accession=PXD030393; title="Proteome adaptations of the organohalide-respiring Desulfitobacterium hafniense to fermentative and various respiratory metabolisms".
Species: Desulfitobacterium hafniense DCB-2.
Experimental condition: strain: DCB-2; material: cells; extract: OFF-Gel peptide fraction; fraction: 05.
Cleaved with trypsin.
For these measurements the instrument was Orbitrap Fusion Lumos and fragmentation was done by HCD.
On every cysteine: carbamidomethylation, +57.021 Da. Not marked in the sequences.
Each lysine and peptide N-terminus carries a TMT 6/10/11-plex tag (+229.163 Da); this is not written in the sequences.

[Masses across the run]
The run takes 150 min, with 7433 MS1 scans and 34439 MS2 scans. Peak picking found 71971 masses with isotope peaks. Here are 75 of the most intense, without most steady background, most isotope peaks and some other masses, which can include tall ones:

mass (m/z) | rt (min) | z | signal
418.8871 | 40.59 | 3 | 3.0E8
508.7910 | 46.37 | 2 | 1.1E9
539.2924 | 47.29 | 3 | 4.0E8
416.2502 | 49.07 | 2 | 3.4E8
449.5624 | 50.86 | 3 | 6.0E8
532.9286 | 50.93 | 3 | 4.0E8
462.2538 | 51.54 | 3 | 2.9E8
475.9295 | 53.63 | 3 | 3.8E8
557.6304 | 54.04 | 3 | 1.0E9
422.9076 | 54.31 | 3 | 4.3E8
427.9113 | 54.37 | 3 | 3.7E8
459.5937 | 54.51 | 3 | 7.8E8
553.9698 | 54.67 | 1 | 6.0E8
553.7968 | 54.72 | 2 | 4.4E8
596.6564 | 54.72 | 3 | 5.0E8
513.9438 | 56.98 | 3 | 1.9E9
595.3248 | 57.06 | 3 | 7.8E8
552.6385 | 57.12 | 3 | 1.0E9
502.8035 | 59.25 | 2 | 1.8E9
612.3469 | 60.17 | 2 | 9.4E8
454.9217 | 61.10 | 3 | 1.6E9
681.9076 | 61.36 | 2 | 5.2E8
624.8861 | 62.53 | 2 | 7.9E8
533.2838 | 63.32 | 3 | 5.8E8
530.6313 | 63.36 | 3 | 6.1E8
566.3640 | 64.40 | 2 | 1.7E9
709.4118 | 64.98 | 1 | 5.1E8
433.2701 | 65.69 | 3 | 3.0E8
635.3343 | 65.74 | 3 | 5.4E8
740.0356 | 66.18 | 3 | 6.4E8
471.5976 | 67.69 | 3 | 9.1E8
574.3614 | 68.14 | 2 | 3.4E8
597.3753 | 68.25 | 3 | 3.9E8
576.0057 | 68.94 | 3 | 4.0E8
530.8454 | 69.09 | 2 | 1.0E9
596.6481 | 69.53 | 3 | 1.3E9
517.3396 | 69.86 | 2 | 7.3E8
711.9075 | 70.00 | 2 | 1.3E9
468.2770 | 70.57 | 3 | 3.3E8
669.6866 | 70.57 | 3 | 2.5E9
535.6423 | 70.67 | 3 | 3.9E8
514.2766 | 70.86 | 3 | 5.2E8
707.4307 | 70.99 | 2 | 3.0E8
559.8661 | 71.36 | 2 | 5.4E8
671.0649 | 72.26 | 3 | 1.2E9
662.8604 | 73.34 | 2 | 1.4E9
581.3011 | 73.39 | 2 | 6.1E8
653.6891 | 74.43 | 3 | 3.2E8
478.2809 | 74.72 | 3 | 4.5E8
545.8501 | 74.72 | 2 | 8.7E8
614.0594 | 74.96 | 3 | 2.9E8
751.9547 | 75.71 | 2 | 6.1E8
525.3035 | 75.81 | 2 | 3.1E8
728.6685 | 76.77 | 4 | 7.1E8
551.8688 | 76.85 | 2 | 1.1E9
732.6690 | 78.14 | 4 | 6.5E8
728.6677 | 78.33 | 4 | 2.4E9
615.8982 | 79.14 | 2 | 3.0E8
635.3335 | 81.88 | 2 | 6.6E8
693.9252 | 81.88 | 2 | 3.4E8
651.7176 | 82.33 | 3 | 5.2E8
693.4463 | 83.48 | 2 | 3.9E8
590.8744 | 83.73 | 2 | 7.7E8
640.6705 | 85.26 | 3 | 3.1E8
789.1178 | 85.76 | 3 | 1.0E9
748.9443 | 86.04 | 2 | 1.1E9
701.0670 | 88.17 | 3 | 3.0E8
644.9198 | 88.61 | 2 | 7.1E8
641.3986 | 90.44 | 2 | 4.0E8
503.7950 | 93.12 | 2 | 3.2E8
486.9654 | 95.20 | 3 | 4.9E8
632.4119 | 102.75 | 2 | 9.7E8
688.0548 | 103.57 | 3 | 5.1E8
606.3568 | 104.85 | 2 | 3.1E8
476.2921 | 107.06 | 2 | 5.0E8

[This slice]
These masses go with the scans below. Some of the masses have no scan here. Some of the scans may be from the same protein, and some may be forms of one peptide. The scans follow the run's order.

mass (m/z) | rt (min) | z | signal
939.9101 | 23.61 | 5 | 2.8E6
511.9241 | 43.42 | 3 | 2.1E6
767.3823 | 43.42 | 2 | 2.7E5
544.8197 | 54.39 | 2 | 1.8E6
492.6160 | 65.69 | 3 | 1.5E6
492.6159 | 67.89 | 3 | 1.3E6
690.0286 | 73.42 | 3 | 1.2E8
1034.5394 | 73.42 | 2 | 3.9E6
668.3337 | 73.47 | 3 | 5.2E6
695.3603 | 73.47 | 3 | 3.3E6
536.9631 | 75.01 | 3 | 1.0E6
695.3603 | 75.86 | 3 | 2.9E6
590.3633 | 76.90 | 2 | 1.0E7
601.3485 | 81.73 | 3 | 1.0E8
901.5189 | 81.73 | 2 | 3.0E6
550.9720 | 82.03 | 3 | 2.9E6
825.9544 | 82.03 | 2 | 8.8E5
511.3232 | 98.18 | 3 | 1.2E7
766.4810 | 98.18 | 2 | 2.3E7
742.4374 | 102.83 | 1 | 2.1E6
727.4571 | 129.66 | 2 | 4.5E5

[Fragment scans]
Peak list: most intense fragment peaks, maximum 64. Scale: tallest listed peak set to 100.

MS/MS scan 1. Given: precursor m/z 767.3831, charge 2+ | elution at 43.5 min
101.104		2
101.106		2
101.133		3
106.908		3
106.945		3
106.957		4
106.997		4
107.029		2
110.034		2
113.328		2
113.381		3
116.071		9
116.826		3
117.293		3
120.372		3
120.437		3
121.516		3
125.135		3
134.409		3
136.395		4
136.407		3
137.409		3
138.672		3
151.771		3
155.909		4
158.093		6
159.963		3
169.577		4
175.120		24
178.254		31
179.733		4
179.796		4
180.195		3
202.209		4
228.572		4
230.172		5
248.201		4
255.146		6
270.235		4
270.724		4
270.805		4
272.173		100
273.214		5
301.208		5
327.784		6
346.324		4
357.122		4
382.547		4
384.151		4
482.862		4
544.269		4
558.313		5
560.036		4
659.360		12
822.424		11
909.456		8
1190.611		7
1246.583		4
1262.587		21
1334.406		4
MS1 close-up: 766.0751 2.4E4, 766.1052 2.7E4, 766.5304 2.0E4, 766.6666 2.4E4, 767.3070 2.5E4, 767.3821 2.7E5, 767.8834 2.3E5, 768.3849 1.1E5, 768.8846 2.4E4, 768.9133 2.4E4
Peak assignments: 175.120 y1 +R, 272.173 y2 +P, 301.208 b1 +A, 558.313 b3 +QE, 659.360 b4 +T, 822.424 b5 +Y, 909.456 b6 +S, 1262.587 b9 +HTD, 158.093 y1-NH3, 255.146 y2-NH3, 273.214 a1, 230.172 whole tag
Possible peptides: {"AQETYSHTDPR": 0.99}
From: Alanine--glyoxylate transaminase (Dhaf_4850, B8G0A9)

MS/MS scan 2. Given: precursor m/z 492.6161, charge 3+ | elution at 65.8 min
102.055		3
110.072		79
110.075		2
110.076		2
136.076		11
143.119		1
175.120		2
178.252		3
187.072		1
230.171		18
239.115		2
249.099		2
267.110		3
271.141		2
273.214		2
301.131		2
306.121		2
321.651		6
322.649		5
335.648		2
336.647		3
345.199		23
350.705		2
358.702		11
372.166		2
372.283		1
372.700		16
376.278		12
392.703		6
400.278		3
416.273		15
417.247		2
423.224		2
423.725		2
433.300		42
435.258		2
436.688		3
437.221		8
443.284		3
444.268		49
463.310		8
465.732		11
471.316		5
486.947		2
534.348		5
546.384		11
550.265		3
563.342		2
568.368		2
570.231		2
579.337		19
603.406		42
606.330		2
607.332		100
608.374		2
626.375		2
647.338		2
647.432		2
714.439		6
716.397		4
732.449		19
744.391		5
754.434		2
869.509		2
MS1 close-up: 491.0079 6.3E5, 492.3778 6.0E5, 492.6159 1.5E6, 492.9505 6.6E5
Peak assignments: 376.278 y1 +K, 433.300 y2 +G, 546.384 y3 +L, 603.406 y4 +G, 732.449 y5 +E, 869.509 y6 +H, 435.258 y6^2, 345.199 b1 +N[Deamidated], 444.268 b2 +V, 607.332 b3 +Y, 744.391 b4 +H, 372.700 b4^2, 437.221 b5^2 +E, 465.732 b6^2 +G, 714.439 y5-H2O, 416.273 a2, 579.337 a3, 716.397 a4, 187.072 internal EG, 239.115 internal HE-CO, 249.099 internal HE-H2O, 267.110 internal HE, 301.131 internal YH, 102.055 immonium E, 110.072 immonium H, 136.076 immonium Y, 230.171 whole tag
Possible peptides: {"N[Deamidated]VYHEGLGK": 0.99}
From: Alanine--glyoxylate transaminase (Dhaf_4850, B8G0A9)

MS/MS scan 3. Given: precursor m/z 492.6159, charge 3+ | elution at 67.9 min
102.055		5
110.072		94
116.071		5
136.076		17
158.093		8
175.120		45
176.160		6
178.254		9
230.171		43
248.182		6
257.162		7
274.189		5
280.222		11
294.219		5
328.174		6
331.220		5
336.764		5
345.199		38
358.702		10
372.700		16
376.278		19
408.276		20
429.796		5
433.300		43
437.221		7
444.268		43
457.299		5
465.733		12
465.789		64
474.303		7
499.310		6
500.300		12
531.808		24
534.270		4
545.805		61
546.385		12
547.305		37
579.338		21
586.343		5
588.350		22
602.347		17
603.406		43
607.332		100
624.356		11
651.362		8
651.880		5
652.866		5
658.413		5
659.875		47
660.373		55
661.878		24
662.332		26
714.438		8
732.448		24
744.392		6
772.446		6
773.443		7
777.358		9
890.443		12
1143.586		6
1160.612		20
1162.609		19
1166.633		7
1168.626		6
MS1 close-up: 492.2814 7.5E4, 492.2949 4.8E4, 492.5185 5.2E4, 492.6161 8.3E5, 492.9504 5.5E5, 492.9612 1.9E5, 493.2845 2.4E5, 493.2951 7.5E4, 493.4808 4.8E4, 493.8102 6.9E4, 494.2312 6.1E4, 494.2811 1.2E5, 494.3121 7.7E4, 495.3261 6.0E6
The same precursor as scan 2, but 2 min later. Shared peaks include that scan's b4^2, b5^2, b6^2, y1, y2, y3, y4 and y5.
Peak assignments: 376.278 y1 +K, 433.300 y2 +G, 546.385 y3 +L, 603.406 y4 +G, 732.448 y5 +E, 345.199 b1 +N[Deamidated], 444.268 b2 +V, 607.332 b3 +Y, 744.392 b4 +H, 372.700 b4^2, 437.221 b5^2 +E, 465.733 b6^2 +G, 714.438 y5-H2O, 579.338 a3, 102.055 immonium E, 110.072 immonium H, 136.076 immonium Y, 230.171 whole tag
Possible peptides: {"N[Deamidated]VYHEGLGK": 0.99}
From: Alanine--glyoxylate transaminase (Dhaf_4850, B8G0A9)

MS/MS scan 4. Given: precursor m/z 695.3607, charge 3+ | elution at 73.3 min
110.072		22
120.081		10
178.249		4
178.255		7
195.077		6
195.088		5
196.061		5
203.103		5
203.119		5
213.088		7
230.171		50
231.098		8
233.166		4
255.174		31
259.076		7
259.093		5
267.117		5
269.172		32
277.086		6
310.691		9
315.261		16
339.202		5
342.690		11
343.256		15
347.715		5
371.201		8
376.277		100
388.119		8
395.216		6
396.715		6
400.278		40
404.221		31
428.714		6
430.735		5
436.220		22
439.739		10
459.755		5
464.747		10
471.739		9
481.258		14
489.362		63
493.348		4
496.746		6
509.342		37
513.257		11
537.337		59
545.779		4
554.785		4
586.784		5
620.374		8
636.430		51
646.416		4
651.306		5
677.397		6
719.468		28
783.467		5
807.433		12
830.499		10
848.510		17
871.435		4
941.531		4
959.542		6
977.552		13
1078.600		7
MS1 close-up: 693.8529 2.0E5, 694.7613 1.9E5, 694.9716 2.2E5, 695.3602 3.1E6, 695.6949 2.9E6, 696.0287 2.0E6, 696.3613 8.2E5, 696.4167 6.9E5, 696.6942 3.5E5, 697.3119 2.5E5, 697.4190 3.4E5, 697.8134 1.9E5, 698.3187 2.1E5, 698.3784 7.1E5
Peak assignments: 376.277 y1 +K, 489.362 y2 +I, 636.430 y3 +F, 783.467 y4 +M[Oxidation], 343.256 b1 +I, 400.278 b2 +G, 537.337 b3 +H, 269.172 b3^2, 871.435 b6 +M[Dioxidation]GN, 436.220 b6^2, 471.739 b7^2 +A, 586.784 b9^2 +TE, 651.306 b10^2 +E, 719.468 y4-CH4SO, 848.510 y5-CH4SO, 977.552 y6-CH4SO, 1078.600 y7-CH4SO, 513.257 b8-H2O^2, 315.261 a1, 509.342 a3, 195.088 internal GH, 203.103 internal TE-CO, 213.088 internal TE-H2O, 231.098 internal TE, 259.076 internal EM[Oxidation]-H2O, 259.093 internal EE, 277.086 internal EM[Oxidation], 110.072 immonium H, 120.081 immonium F, 230.171 whole tag
Possible peptides: {"IGHM[Dioxidation]GNATEEM[Oxidation]FIK": 0.85}
From: Alanine--glyoxylate transaminase (Dhaf_4850, B8G0A9)

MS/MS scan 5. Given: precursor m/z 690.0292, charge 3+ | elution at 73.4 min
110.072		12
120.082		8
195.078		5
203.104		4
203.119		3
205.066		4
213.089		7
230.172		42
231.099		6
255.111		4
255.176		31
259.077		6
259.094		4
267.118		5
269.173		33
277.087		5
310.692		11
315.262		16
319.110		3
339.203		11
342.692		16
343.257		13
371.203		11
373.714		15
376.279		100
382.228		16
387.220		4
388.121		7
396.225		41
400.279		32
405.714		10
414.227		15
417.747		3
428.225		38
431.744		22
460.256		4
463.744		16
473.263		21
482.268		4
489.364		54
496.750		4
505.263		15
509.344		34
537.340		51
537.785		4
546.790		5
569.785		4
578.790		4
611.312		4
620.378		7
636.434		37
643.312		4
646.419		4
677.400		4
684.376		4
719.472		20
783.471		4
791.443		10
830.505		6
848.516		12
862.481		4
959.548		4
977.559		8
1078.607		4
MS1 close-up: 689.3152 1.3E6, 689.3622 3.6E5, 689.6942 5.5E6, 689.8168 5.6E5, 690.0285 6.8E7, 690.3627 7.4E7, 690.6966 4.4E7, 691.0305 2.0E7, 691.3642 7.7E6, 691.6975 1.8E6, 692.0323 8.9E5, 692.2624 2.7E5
Relative to scan 4, the neutral mass is about 15.99 Da lighter. The peaks in common include scan 4's b1, b2, b3, b3^2, y1, y2, y3 and y4. Shifted by that mass, divided by the ion's charge: that scan's b6^2 to 428.225, b7^2 to 463.744, b9^2 to 578.790, b10^2 to 643.312.
Peak assignments: 376.279 y1 +K, 489.364 y2 +I, 636.434 y3 +F, 783.471 y4 +M[Oxidation], 343.257 b1 +I, 400.279 b2 +G, 537.340 b3 +H, 269.173 b3^2, 684.376 b4 +M[Oxidation], 342.692 b4^2, 371.203 b5^2 +G, 428.225 b6^2 +N, 463.744 b7^2 +A, 578.790 b9^2 +TE, 643.312 b10^2 +E, 719.472 y4-CH4SO, 848.516 y5-CH4SO, 977.559 y6-CH4SO, 1078.607 y7-CH4SO, 620.378 b4-CH4SO, 677.400 b5-CH4SO, 791.443 b6-CH4SO, 862.481 b7-CH4SO, 505.263 b8-H2O^2, 569.785 b9-H2O^2, 315.262 a1, 509.344 a3, 203.104 internal TE-CO, 205.066 internal M[Oxidation]G, 213.089 internal TE-H2O, 231.099 internal TE, 259.077 internal EM[Oxidation]-H2O, 259.094 internal EE, 277.087 internal EM[Oxidation], 319.110 internal M[Oxidation]GN, 110.072 immonium H, 120.082 immonium F, 230.172 whole tag
Possible peptides: {"IGHM[Oxidation]GNATEEM[Oxidation]FIK": 0.99}
From: Alanine--glyoxylate transaminase (Dhaf_4850, B8G0A9)

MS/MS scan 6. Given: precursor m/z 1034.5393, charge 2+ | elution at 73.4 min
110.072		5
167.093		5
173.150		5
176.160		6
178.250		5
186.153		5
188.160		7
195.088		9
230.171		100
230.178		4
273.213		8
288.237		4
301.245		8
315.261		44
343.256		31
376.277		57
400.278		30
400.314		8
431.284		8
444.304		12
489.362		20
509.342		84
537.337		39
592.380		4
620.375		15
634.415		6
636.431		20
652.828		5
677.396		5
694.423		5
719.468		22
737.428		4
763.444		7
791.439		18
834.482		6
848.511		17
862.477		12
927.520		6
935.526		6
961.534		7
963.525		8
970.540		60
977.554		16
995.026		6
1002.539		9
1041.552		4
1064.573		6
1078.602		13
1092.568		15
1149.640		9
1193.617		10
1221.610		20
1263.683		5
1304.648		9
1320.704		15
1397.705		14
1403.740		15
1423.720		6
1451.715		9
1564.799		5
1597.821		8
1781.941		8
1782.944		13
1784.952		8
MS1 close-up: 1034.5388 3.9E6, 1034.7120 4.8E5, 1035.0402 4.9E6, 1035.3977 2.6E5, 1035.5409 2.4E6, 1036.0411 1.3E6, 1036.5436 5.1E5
Same neutral mass as scan 5, in a different charge state and at about the same time. The peaks in common include scan 5's b1, b2, b3, y1, y2 and y3.
Peak assignments: 376.277 y1 +K, 489.362 y2 +I, 636.431 y3 +F, 1041.552 y6 +EEM[Oxidation], 343.256 b1 +I, 400.278 b2 +G, 537.337 b3 +H, 719.468 y4-CH4SO, 848.511 y5-CH4SO, 977.554 y6-CH4SO, 1078.602 y7-CH4SO, 1149.640 y8-CH4SO, 1263.683 y9-CH4SO, 1320.704 y10-CH4SO, 620.375 b4-CH4SO, 677.396 b5-CH4SO, 791.439 b6-CH4SO, 862.477 b7-CH4SO, 963.525 b8-CH4SO, 1092.568 b9-CH4SO, 1221.610 b10-CH4SO, 315.261 a1, 509.342 a3, 1002.539 parent-CH4SO^2, 110.072 immonium H, 230.171 whole tag
Possible peptides: {"IGHM[Oxidation]GNATEEM[Oxidation]FIK": 0.99}
From: Alanine--glyoxylate transaminase (Dhaf_4850, B8G0A9)

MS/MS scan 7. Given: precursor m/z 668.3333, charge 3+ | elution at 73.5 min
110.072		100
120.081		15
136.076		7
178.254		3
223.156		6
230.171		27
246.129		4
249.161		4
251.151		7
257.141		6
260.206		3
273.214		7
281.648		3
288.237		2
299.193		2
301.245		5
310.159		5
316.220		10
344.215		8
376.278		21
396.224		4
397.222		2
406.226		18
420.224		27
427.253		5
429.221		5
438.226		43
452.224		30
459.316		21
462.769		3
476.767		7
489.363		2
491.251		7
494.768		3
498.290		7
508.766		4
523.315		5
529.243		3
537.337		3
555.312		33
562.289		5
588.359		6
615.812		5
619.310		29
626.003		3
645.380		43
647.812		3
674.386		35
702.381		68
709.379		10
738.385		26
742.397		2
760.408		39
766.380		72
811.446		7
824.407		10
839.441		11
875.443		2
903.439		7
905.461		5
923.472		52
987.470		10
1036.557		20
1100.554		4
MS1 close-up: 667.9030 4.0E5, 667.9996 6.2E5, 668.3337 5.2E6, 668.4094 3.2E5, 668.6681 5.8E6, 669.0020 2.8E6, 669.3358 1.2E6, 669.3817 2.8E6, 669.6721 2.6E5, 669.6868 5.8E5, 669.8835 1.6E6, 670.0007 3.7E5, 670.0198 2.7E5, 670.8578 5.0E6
Peak assignments: 376.278 y1 +K, 523.315 y2 +M[Oxidation], 709.379 y4 +GE, 824.407 y5 +D, 987.470 y6 +Y, 1100.554 y7 +L, 344.215 b1 +N, 491.251 b2 +M[Oxidation], 562.289 b3 +A, 619.310 b4 +G, 766.380 b5 +F, 903.439 b6 +H, 452.224 b6^2, 508.766 b7^2 +L, 647.812 b9^2 +YD, 459.316 y2-CH4SO, 588.359 y3-CH4SO, 645.380 y4-CH4SO, 760.408 y5-CH4SO, 923.472 y6-CH4SO, 1036.557 y7-CH4SO, 427.253 b2-CH4SO, 498.290 b3-CH4SO, 555.312 b4-CH4SO, 702.381 b5-CH4SO, 839.441 b6-CH4SO, 316.220 a1, 738.385 a5, 875.443 a6, 529.243 internal HLYD, 110.072 immonium H, 120.081 immonium F, 136.076 immonium Y, 230.171 whole tag
Possible peptides: {"NM[Oxidation]AGFHLYDGEM[Oxidation]K": 0.99}
From: Transcriptional regulator, XRE family (Dhaf_1696, B8FPS8)

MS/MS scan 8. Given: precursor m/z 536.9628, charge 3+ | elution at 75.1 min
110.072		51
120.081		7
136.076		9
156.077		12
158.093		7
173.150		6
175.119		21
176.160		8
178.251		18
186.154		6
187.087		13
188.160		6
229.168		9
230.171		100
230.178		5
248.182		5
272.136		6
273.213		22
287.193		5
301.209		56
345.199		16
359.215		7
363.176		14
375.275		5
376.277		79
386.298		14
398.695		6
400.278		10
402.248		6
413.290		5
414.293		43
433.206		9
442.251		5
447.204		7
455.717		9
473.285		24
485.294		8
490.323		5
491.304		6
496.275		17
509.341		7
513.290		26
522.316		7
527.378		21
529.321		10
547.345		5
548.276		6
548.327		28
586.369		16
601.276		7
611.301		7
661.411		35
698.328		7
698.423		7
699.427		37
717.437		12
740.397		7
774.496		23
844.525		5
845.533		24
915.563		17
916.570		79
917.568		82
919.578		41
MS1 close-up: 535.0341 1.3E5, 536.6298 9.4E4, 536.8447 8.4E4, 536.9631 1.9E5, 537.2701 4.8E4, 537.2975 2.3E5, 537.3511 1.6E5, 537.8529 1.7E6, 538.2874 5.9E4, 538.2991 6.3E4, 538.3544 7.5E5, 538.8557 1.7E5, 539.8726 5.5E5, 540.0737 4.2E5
Peak assignments: 175.119 y1 +R, 402.248 y4 +LGG, 473.285 y5 +A, 586.369 y6 +L, 359.215 b1 +E, 496.275 b2 +H, 611.301 b3 +N[Deamidated], 363.176 b4^2 +N, 398.695 b5^2 +A, 455.717 b6^2 +N, 158.093 y1-NH3, 272.136 y3-NH3, 447.204 b6-NH3^2, 110.072 immonium H, 230.171 whole tag
Possible peptides: {"EHN[Deamidated]NANILALGGR": 0.90, "EHNN[Deamidated]ANILALGGR": 0.05}
From: Sugar-phosphate isomerase, RpiB/LacA/LacB family (Dhaf_4828, B8FZ71)

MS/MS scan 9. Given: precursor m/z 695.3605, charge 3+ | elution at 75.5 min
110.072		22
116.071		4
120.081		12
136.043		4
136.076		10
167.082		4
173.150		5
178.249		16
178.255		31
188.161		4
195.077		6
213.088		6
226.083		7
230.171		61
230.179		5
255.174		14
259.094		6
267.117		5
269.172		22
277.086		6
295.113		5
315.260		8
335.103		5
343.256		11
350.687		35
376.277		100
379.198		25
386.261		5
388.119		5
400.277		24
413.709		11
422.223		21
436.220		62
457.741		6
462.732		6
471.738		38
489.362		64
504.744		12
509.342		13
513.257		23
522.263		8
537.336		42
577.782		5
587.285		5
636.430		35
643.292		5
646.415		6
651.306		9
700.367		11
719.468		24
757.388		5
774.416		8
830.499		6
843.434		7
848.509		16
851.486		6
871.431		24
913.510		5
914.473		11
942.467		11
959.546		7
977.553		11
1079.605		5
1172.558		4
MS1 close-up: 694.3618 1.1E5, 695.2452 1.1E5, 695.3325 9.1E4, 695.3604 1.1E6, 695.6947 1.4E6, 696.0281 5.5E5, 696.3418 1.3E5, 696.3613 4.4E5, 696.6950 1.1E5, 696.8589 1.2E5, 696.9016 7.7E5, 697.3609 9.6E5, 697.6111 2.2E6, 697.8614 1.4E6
Same precursor as scan 4, but 2 min later. The peaks in common include scan 4's b3^2, b6, b6^2, b7^2, b10^2, y1, y2 and y3.
Peak assignments: 376.277 y1 +K, 489.362 y2 +I, 636.430 y3 +F, 343.256 b1 +I, 400.277 b2 +G, 537.336 b3 +H, 269.172 b3^2, 700.367 b4 +M[Dioxidation], 350.687 b4^2, 757.388 b5 +G, 379.198 b5^2, 871.431 b6 +N, 436.220 b6^2, 942.467 b7 +A, 471.738 b7^2, 522.263 b8^2 +T, 1172.558 b9 +E, 651.306 b10^2 +E, 719.468 y4-CH4SO, 848.509 y5-CH4SO, 977.553 y6-CH4SO, 462.732 b7-H2O^2, 513.257 b8-H2O^2, 577.782 b9-H2O^2, 315.260 a1, 509.342 a3, 843.434 a6, 914.473 a7, 259.094 internal EE, 267.117 internal M[Oxidation]F-CO, 277.086 internal EM[Oxidation], 295.113 internal M[Oxidation]F, 335.103 internal M[Dioxidation]GN, 110.072 immonium H, 120.081 immonium F, 230.171 whole tag
Possible peptides: {"IGHM[Dioxidation]GNATEEM[Oxidation]FIK": 0.90}
From: Alanine--glyoxylate transaminase (Dhaf_4850, B8G0A9)

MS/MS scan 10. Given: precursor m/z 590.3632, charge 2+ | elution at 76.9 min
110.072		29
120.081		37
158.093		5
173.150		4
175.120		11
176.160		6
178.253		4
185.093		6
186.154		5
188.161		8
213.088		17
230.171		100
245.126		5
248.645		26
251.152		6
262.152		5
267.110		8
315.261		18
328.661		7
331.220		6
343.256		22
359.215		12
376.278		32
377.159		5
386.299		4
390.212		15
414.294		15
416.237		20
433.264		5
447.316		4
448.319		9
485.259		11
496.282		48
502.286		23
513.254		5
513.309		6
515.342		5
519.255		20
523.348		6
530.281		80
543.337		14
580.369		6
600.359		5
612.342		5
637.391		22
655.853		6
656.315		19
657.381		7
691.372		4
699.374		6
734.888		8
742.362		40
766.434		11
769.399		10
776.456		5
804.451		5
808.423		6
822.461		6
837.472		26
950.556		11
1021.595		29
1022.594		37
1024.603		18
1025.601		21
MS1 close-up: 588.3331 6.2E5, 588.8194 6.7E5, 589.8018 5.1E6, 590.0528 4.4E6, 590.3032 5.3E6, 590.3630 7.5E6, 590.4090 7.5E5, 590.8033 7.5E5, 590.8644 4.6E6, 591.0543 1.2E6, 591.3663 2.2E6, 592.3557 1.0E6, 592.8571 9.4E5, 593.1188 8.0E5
Peak assignments: 376.278 y1 +K, 523.348 y2 +F, 580.369 y3 +G, 637.391 y4 +G, 766.434 y5 +E, 837.472 y6 +A, 343.256 b1 +L, 414.294 b2 +A, 543.337 b3 +E, 600.359 b4 +G, 657.381 b5 +G, 804.451 b6 +F, 315.261 a1, 386.299 a2, 515.342 a3, 776.456 a6, 120.081 immonium F, 230.171 whole tag
Possible peptides: {"LAEGGFK": 0.99}
From: Alanine--glyoxylate transaminase (Dhaf_4850, B8G0A9)

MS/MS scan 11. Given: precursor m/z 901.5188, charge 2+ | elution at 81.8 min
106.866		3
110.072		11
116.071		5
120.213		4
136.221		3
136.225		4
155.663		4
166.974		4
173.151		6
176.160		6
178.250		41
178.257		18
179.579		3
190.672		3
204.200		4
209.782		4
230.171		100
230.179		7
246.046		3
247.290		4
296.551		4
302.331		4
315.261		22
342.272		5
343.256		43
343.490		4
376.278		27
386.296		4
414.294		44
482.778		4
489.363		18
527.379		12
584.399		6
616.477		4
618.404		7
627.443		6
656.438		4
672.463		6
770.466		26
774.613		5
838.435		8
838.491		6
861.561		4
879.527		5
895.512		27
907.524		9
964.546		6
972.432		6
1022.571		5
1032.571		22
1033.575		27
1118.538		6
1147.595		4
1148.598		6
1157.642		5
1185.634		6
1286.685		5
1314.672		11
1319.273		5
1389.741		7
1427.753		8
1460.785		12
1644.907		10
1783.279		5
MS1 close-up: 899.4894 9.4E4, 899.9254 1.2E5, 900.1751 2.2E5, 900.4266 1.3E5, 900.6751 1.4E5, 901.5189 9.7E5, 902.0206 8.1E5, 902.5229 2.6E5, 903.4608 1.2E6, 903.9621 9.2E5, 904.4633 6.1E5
Peak assignments: 376.278 y1 +K, 489.363 y2 +L, 618.404 y3 +E, 838.491 y5 +GY, 895.512 y6 +G, 1032.571 y7 +H, 1147.595 y8 +D, 343.256 b1 +I, 414.294 b2 +A, 527.379 b3 +L, 584.399 b4 +G, 770.466 b6 +AD, 907.524 b7 +H, 964.546 b8 +G, 482.778 b8^2, 315.261 a1, 386.296 a2, 879.527 a7, 110.072 immonium H, 230.171 whole tag, 1033.575 y7 M+1, 1148.598 y8 M+1
Possible peptides: {"IALGADHGGYELK": 0.99}
From: Sugar-phosphate isomerase, RpiB/LacA/LacB family (Dhaf_4828, B8FZ71)

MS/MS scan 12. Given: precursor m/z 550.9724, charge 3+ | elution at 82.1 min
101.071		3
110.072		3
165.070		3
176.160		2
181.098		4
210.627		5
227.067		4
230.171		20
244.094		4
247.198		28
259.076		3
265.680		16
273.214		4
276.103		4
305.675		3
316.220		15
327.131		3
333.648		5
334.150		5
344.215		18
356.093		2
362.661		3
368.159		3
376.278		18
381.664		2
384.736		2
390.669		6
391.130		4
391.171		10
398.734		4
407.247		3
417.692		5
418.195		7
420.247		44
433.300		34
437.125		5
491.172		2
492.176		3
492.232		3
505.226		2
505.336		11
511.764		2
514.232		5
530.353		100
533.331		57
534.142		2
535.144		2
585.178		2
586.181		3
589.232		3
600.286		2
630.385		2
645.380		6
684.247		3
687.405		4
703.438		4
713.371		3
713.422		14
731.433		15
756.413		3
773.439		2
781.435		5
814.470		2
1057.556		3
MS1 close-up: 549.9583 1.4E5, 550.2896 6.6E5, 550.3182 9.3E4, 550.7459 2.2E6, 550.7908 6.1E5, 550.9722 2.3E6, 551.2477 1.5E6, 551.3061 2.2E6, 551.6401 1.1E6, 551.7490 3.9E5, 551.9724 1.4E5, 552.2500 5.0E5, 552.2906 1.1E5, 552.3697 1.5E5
Peak assignments: 376.278 y1 +K, 433.300 y2 +G, 530.353 y3 +P, 265.680 y3^2, 645.380 y4 +D, 773.439 y5 +Q, 420.247 b1 +W[Trp->Kynurenin], 533.331 b2 +L, 630.385 b3 +P, 731.433 b4 +T, 756.413 y5-NH3, 713.422 b4-H2O, 814.470 b5-CH4SO, 1057.556 b7-CH4SO, 505.336 a2, 703.438 a4, 244.094 internal QD, 276.103 internal M[Oxidation]Q, 391.130 internal M[Oxidation]QD, 492.176 internal TM[Oxidation]QD, 589.232 internal PTM[Oxidation]QD, 101.071 immonium Q, 230.171 whole tag
Possible peptides: {"W[Trp->Kynurenin]LPTM[Oxidation]QDPGK": 0.90}
From: Alanine--glyoxylate transaminase (Dhaf_4850, B8G0A9)

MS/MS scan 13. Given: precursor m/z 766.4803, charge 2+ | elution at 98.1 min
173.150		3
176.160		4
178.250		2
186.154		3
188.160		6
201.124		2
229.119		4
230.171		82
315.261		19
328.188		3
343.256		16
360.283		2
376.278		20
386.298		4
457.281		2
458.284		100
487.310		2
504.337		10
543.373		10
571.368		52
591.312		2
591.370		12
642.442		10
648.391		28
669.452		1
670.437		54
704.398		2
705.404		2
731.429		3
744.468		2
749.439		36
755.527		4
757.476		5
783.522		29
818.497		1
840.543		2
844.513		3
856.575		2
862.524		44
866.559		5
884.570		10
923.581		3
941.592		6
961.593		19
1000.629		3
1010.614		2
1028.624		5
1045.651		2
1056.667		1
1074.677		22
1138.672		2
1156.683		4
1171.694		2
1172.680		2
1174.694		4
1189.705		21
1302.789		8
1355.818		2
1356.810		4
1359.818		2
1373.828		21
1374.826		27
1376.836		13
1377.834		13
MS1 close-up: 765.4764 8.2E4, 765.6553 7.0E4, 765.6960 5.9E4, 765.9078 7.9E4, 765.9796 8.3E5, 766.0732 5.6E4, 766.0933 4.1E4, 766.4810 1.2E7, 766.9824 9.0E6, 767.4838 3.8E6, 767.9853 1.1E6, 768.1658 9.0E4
Peak assignments: 376.278 y1 +K, 504.337 y2 +Q, 591.370 y3 +S, 648.391 y4 +G, 749.439 y5 +T, 862.524 y6 +L, 961.593 y7 +V, 1074.677 y8 +L, 1189.705 y9 +D, 343.256 b1 +I, 458.284 b2 +D, 571.368 b3 +L, 670.437 b4 +V, 783.522 b5 +L, 884.570 b6 +T, 941.592 b7 +G, 1028.624 b8 +S, 1156.683 b9 +Q, 487.310 y2-NH3, 731.429 y5-H2O, 844.513 y6-H2O, 1056.667 y8-H2O, 1171.694 y9-H2O, 1172.680 y9-NH3, 866.559 b6-H2O, 923.581 b7-H2O, 1010.614 b8-H2O, 1138.672 b9-H2O, 315.261 a1, 543.373 a3, 642.442 a4, 755.527 a5, 856.575 a6, 1000.629 a8, 757.476 parent-H2O^2, 201.124 internal DL-CO, 229.119 internal DL, 328.188 internal DLV, 230.171 whole tag
Possible peptides: {"IDLVLTGSQK": 0.99}
From: Alanine--glyoxylate transaminase (Dhaf_4850, B8G0A9)

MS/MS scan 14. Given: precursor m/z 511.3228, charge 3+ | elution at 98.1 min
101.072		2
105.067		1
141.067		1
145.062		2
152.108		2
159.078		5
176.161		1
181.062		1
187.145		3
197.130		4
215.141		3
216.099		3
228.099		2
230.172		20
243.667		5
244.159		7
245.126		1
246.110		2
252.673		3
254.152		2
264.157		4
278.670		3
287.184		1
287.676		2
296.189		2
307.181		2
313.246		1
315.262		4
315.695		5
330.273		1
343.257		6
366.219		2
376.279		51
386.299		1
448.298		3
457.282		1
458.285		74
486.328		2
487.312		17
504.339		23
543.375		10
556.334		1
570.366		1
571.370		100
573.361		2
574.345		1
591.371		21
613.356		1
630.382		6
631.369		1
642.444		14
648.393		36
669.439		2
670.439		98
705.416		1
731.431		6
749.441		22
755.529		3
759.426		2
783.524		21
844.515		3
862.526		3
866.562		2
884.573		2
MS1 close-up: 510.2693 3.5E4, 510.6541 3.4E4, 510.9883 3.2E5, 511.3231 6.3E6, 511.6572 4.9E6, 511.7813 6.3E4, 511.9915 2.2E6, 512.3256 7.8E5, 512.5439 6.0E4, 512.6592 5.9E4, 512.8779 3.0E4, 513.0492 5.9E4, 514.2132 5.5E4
The same neutral mass as scan 13, in a different charge state and at about the same time. Shared peaks include that scan's b5, b6, y1, y2, y3, y4, y5 and y6.
Peak assignments: 376.279 y1 +K, 504.339 y2 +Q, 252.673 y2^2, 591.371 y3 +S, 296.189 y3^2, 648.393 y4 +G, 749.441 y5 +T, 862.526 y6 +L, 343.257 b1 +I, 458.285 b2 +D, 571.370 b3 +L, 670.439 b4 +V, 783.524 b5 +L, 884.573 b6 +T, 486.328 y2-H2O, 487.312 y2-NH3, 244.159 y2-NH3^2, 573.361 y3-H2O, 574.345 y3-NH3, 287.184 y3-H2O^2, 287.676 y3-NH3^2, 630.382 y4-H2O, 631.369 y4-NH3, 315.695 y4-H2O^2, 731.431 y5-H2O, 366.219 y5-H2O^2, 844.515 y6-H2O, 866.562 b6-H2O, 315.262 a1, 543.375 a3, 642.444 a4, 755.529 a5, 141.067 internal TG-H2O, 145.062 internal GS, 159.078 internal TG, 187.145 internal LT-CO, 197.130 internal LT-H2O, 215.141 internal LT, 216.099 internal SQ, 228.099 internal TGS-H2O, 246.110 internal TGS, 101.072 immonium Q, 230.172 whole tag
Possible peptides: {"IDLVLTGSQK": 0.99}
From: Alanine--glyoxylate transaminase (Dhaf_4850, B8G0A9)

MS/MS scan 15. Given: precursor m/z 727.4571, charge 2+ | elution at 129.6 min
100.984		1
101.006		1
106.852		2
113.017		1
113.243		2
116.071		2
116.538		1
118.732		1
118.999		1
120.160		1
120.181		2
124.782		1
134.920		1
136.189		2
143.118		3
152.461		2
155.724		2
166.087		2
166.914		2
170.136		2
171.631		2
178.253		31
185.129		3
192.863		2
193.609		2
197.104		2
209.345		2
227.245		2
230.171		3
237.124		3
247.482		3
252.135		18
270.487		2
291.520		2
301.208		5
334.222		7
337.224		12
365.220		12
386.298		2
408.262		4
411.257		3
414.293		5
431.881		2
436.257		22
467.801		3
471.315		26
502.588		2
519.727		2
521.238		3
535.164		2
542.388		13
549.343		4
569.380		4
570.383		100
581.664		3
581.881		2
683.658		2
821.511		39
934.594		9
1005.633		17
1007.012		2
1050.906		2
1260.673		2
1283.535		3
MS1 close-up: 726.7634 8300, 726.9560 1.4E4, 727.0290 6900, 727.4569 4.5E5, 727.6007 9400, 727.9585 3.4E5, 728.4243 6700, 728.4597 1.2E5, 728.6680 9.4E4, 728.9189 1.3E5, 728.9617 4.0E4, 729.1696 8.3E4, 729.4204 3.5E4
Peak assignments: 166.087 y1 +F, 237.124 y2 +A, 301.208 b1 +A, 414.293 b2 +I, 471.315 b3 +G, 570.383 b4 +V, 821.511 b7 +PPG, 934.594 b8 +L, 1005.633 b9 +A, 386.298 a2, 542.388 a4, 185.129 internal LA, 252.135 internal PPG, 365.220 internal PPGL, 436.257 internal PPGLA, 549.343 internal PPGLAI, 230.171 whole tag
Possible peptides: {"AIGVPPGLAIVAF": 0.99}
From: Alanine--glyoxylate transaminase (Dhaf_4850, B8G0A9)

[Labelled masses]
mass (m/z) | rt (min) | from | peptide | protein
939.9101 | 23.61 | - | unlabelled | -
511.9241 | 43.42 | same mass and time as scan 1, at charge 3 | AQETYSHTDPR | Alanine--glyoxylate transaminase (B8G0A9)
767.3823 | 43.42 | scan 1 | AQETYSHTDPR | Alanine--glyoxylate transaminase (B8G0A9)
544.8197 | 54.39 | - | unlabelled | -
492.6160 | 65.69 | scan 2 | N[Deamidated]VYHEGLGK | Alanine--glyoxylate transaminase (B8G0A9)
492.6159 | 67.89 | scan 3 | N[Deamidated]VYHEGLGK | Alanine--glyoxylate transaminase (B8G0A9)
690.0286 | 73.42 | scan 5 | IGHM[Oxidation]GNATEEM[Oxidation]FIK | Alanine--glyoxylate transaminase (B8G0A9)
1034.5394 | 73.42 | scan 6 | IGHM[Oxidation]GNATEEM[Oxidation]FIK | Alanine--glyoxylate transaminase (B8G0A9)
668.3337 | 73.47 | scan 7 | NM[Oxidation]AGFHLYDGEM[Oxidation]K | Transcriptional regulator, XRE family (B8FPS8)
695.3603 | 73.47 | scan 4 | IGHM[Dioxidation]GNATEEM[Oxidation]FIK | Alanine--glyoxylate transaminase (B8G0A9)
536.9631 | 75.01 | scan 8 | EHN[Deamidated]NANILALGGR (site uncertain) | Sugar-phosphate isomerase, RpiB/LacA/LacB family (B8FZ71)
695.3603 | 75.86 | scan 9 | IGHM[Dioxidation]GNATEEM[Oxidation]FIK | Alanine--glyoxylate transaminase (B8G0A9)
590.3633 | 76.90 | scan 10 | LAEGGFK | Alanine--glyoxylate transaminase (B8G0A9)
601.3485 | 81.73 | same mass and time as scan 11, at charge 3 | IALGADHGGYELK | Sugar-phosphate isomerase, RpiB/LacA/LacB family (B8FZ71)
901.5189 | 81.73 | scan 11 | IALGADHGGYELK | Sugar-phosphate isomerase, RpiB/LacA/LacB family (B8FZ71)
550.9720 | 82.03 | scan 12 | W[Trp->Kynurenin]LPTM[Oxidation]QDPGK | Alanine--glyoxylate transaminase (B8G0A9)
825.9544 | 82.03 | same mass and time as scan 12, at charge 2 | W[Trp->Kynurenin]LPTM[Oxidation]QDPGK | Alanine--glyoxylate transaminase (B8G0A9)
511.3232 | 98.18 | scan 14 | IDLVLTGSQK | Alanine--glyoxylate transaminase (B8G0A9)
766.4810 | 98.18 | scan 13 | IDLVLTGSQK | Alanine--glyoxylate transaminase (B8G0A9)
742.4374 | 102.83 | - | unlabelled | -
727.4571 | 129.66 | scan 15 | AIGVPPGLAIVAF | Alanine--glyoxylate transaminase (B8G0A9)

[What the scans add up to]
- Scans 1, 2, 3, 4, 5, 6, 9, 10, 12, 13, 14 and 15: 7 peptides of Alanine--glyoxylate transaminase (Dhaf_4850, B8G0A9). These scans cover residues 24-34, 124-130, 187-209, 233-242, 342-355 and 382-390 of its 390 residues.
- Scans 8 and 11: 2 peptides of Sugar-phosphate isomerase, RpiB/LacA/LacB family (Dhaf_4828, B8FZ71). These scans cover residues 3-15 and 97-109 of its 149 residues.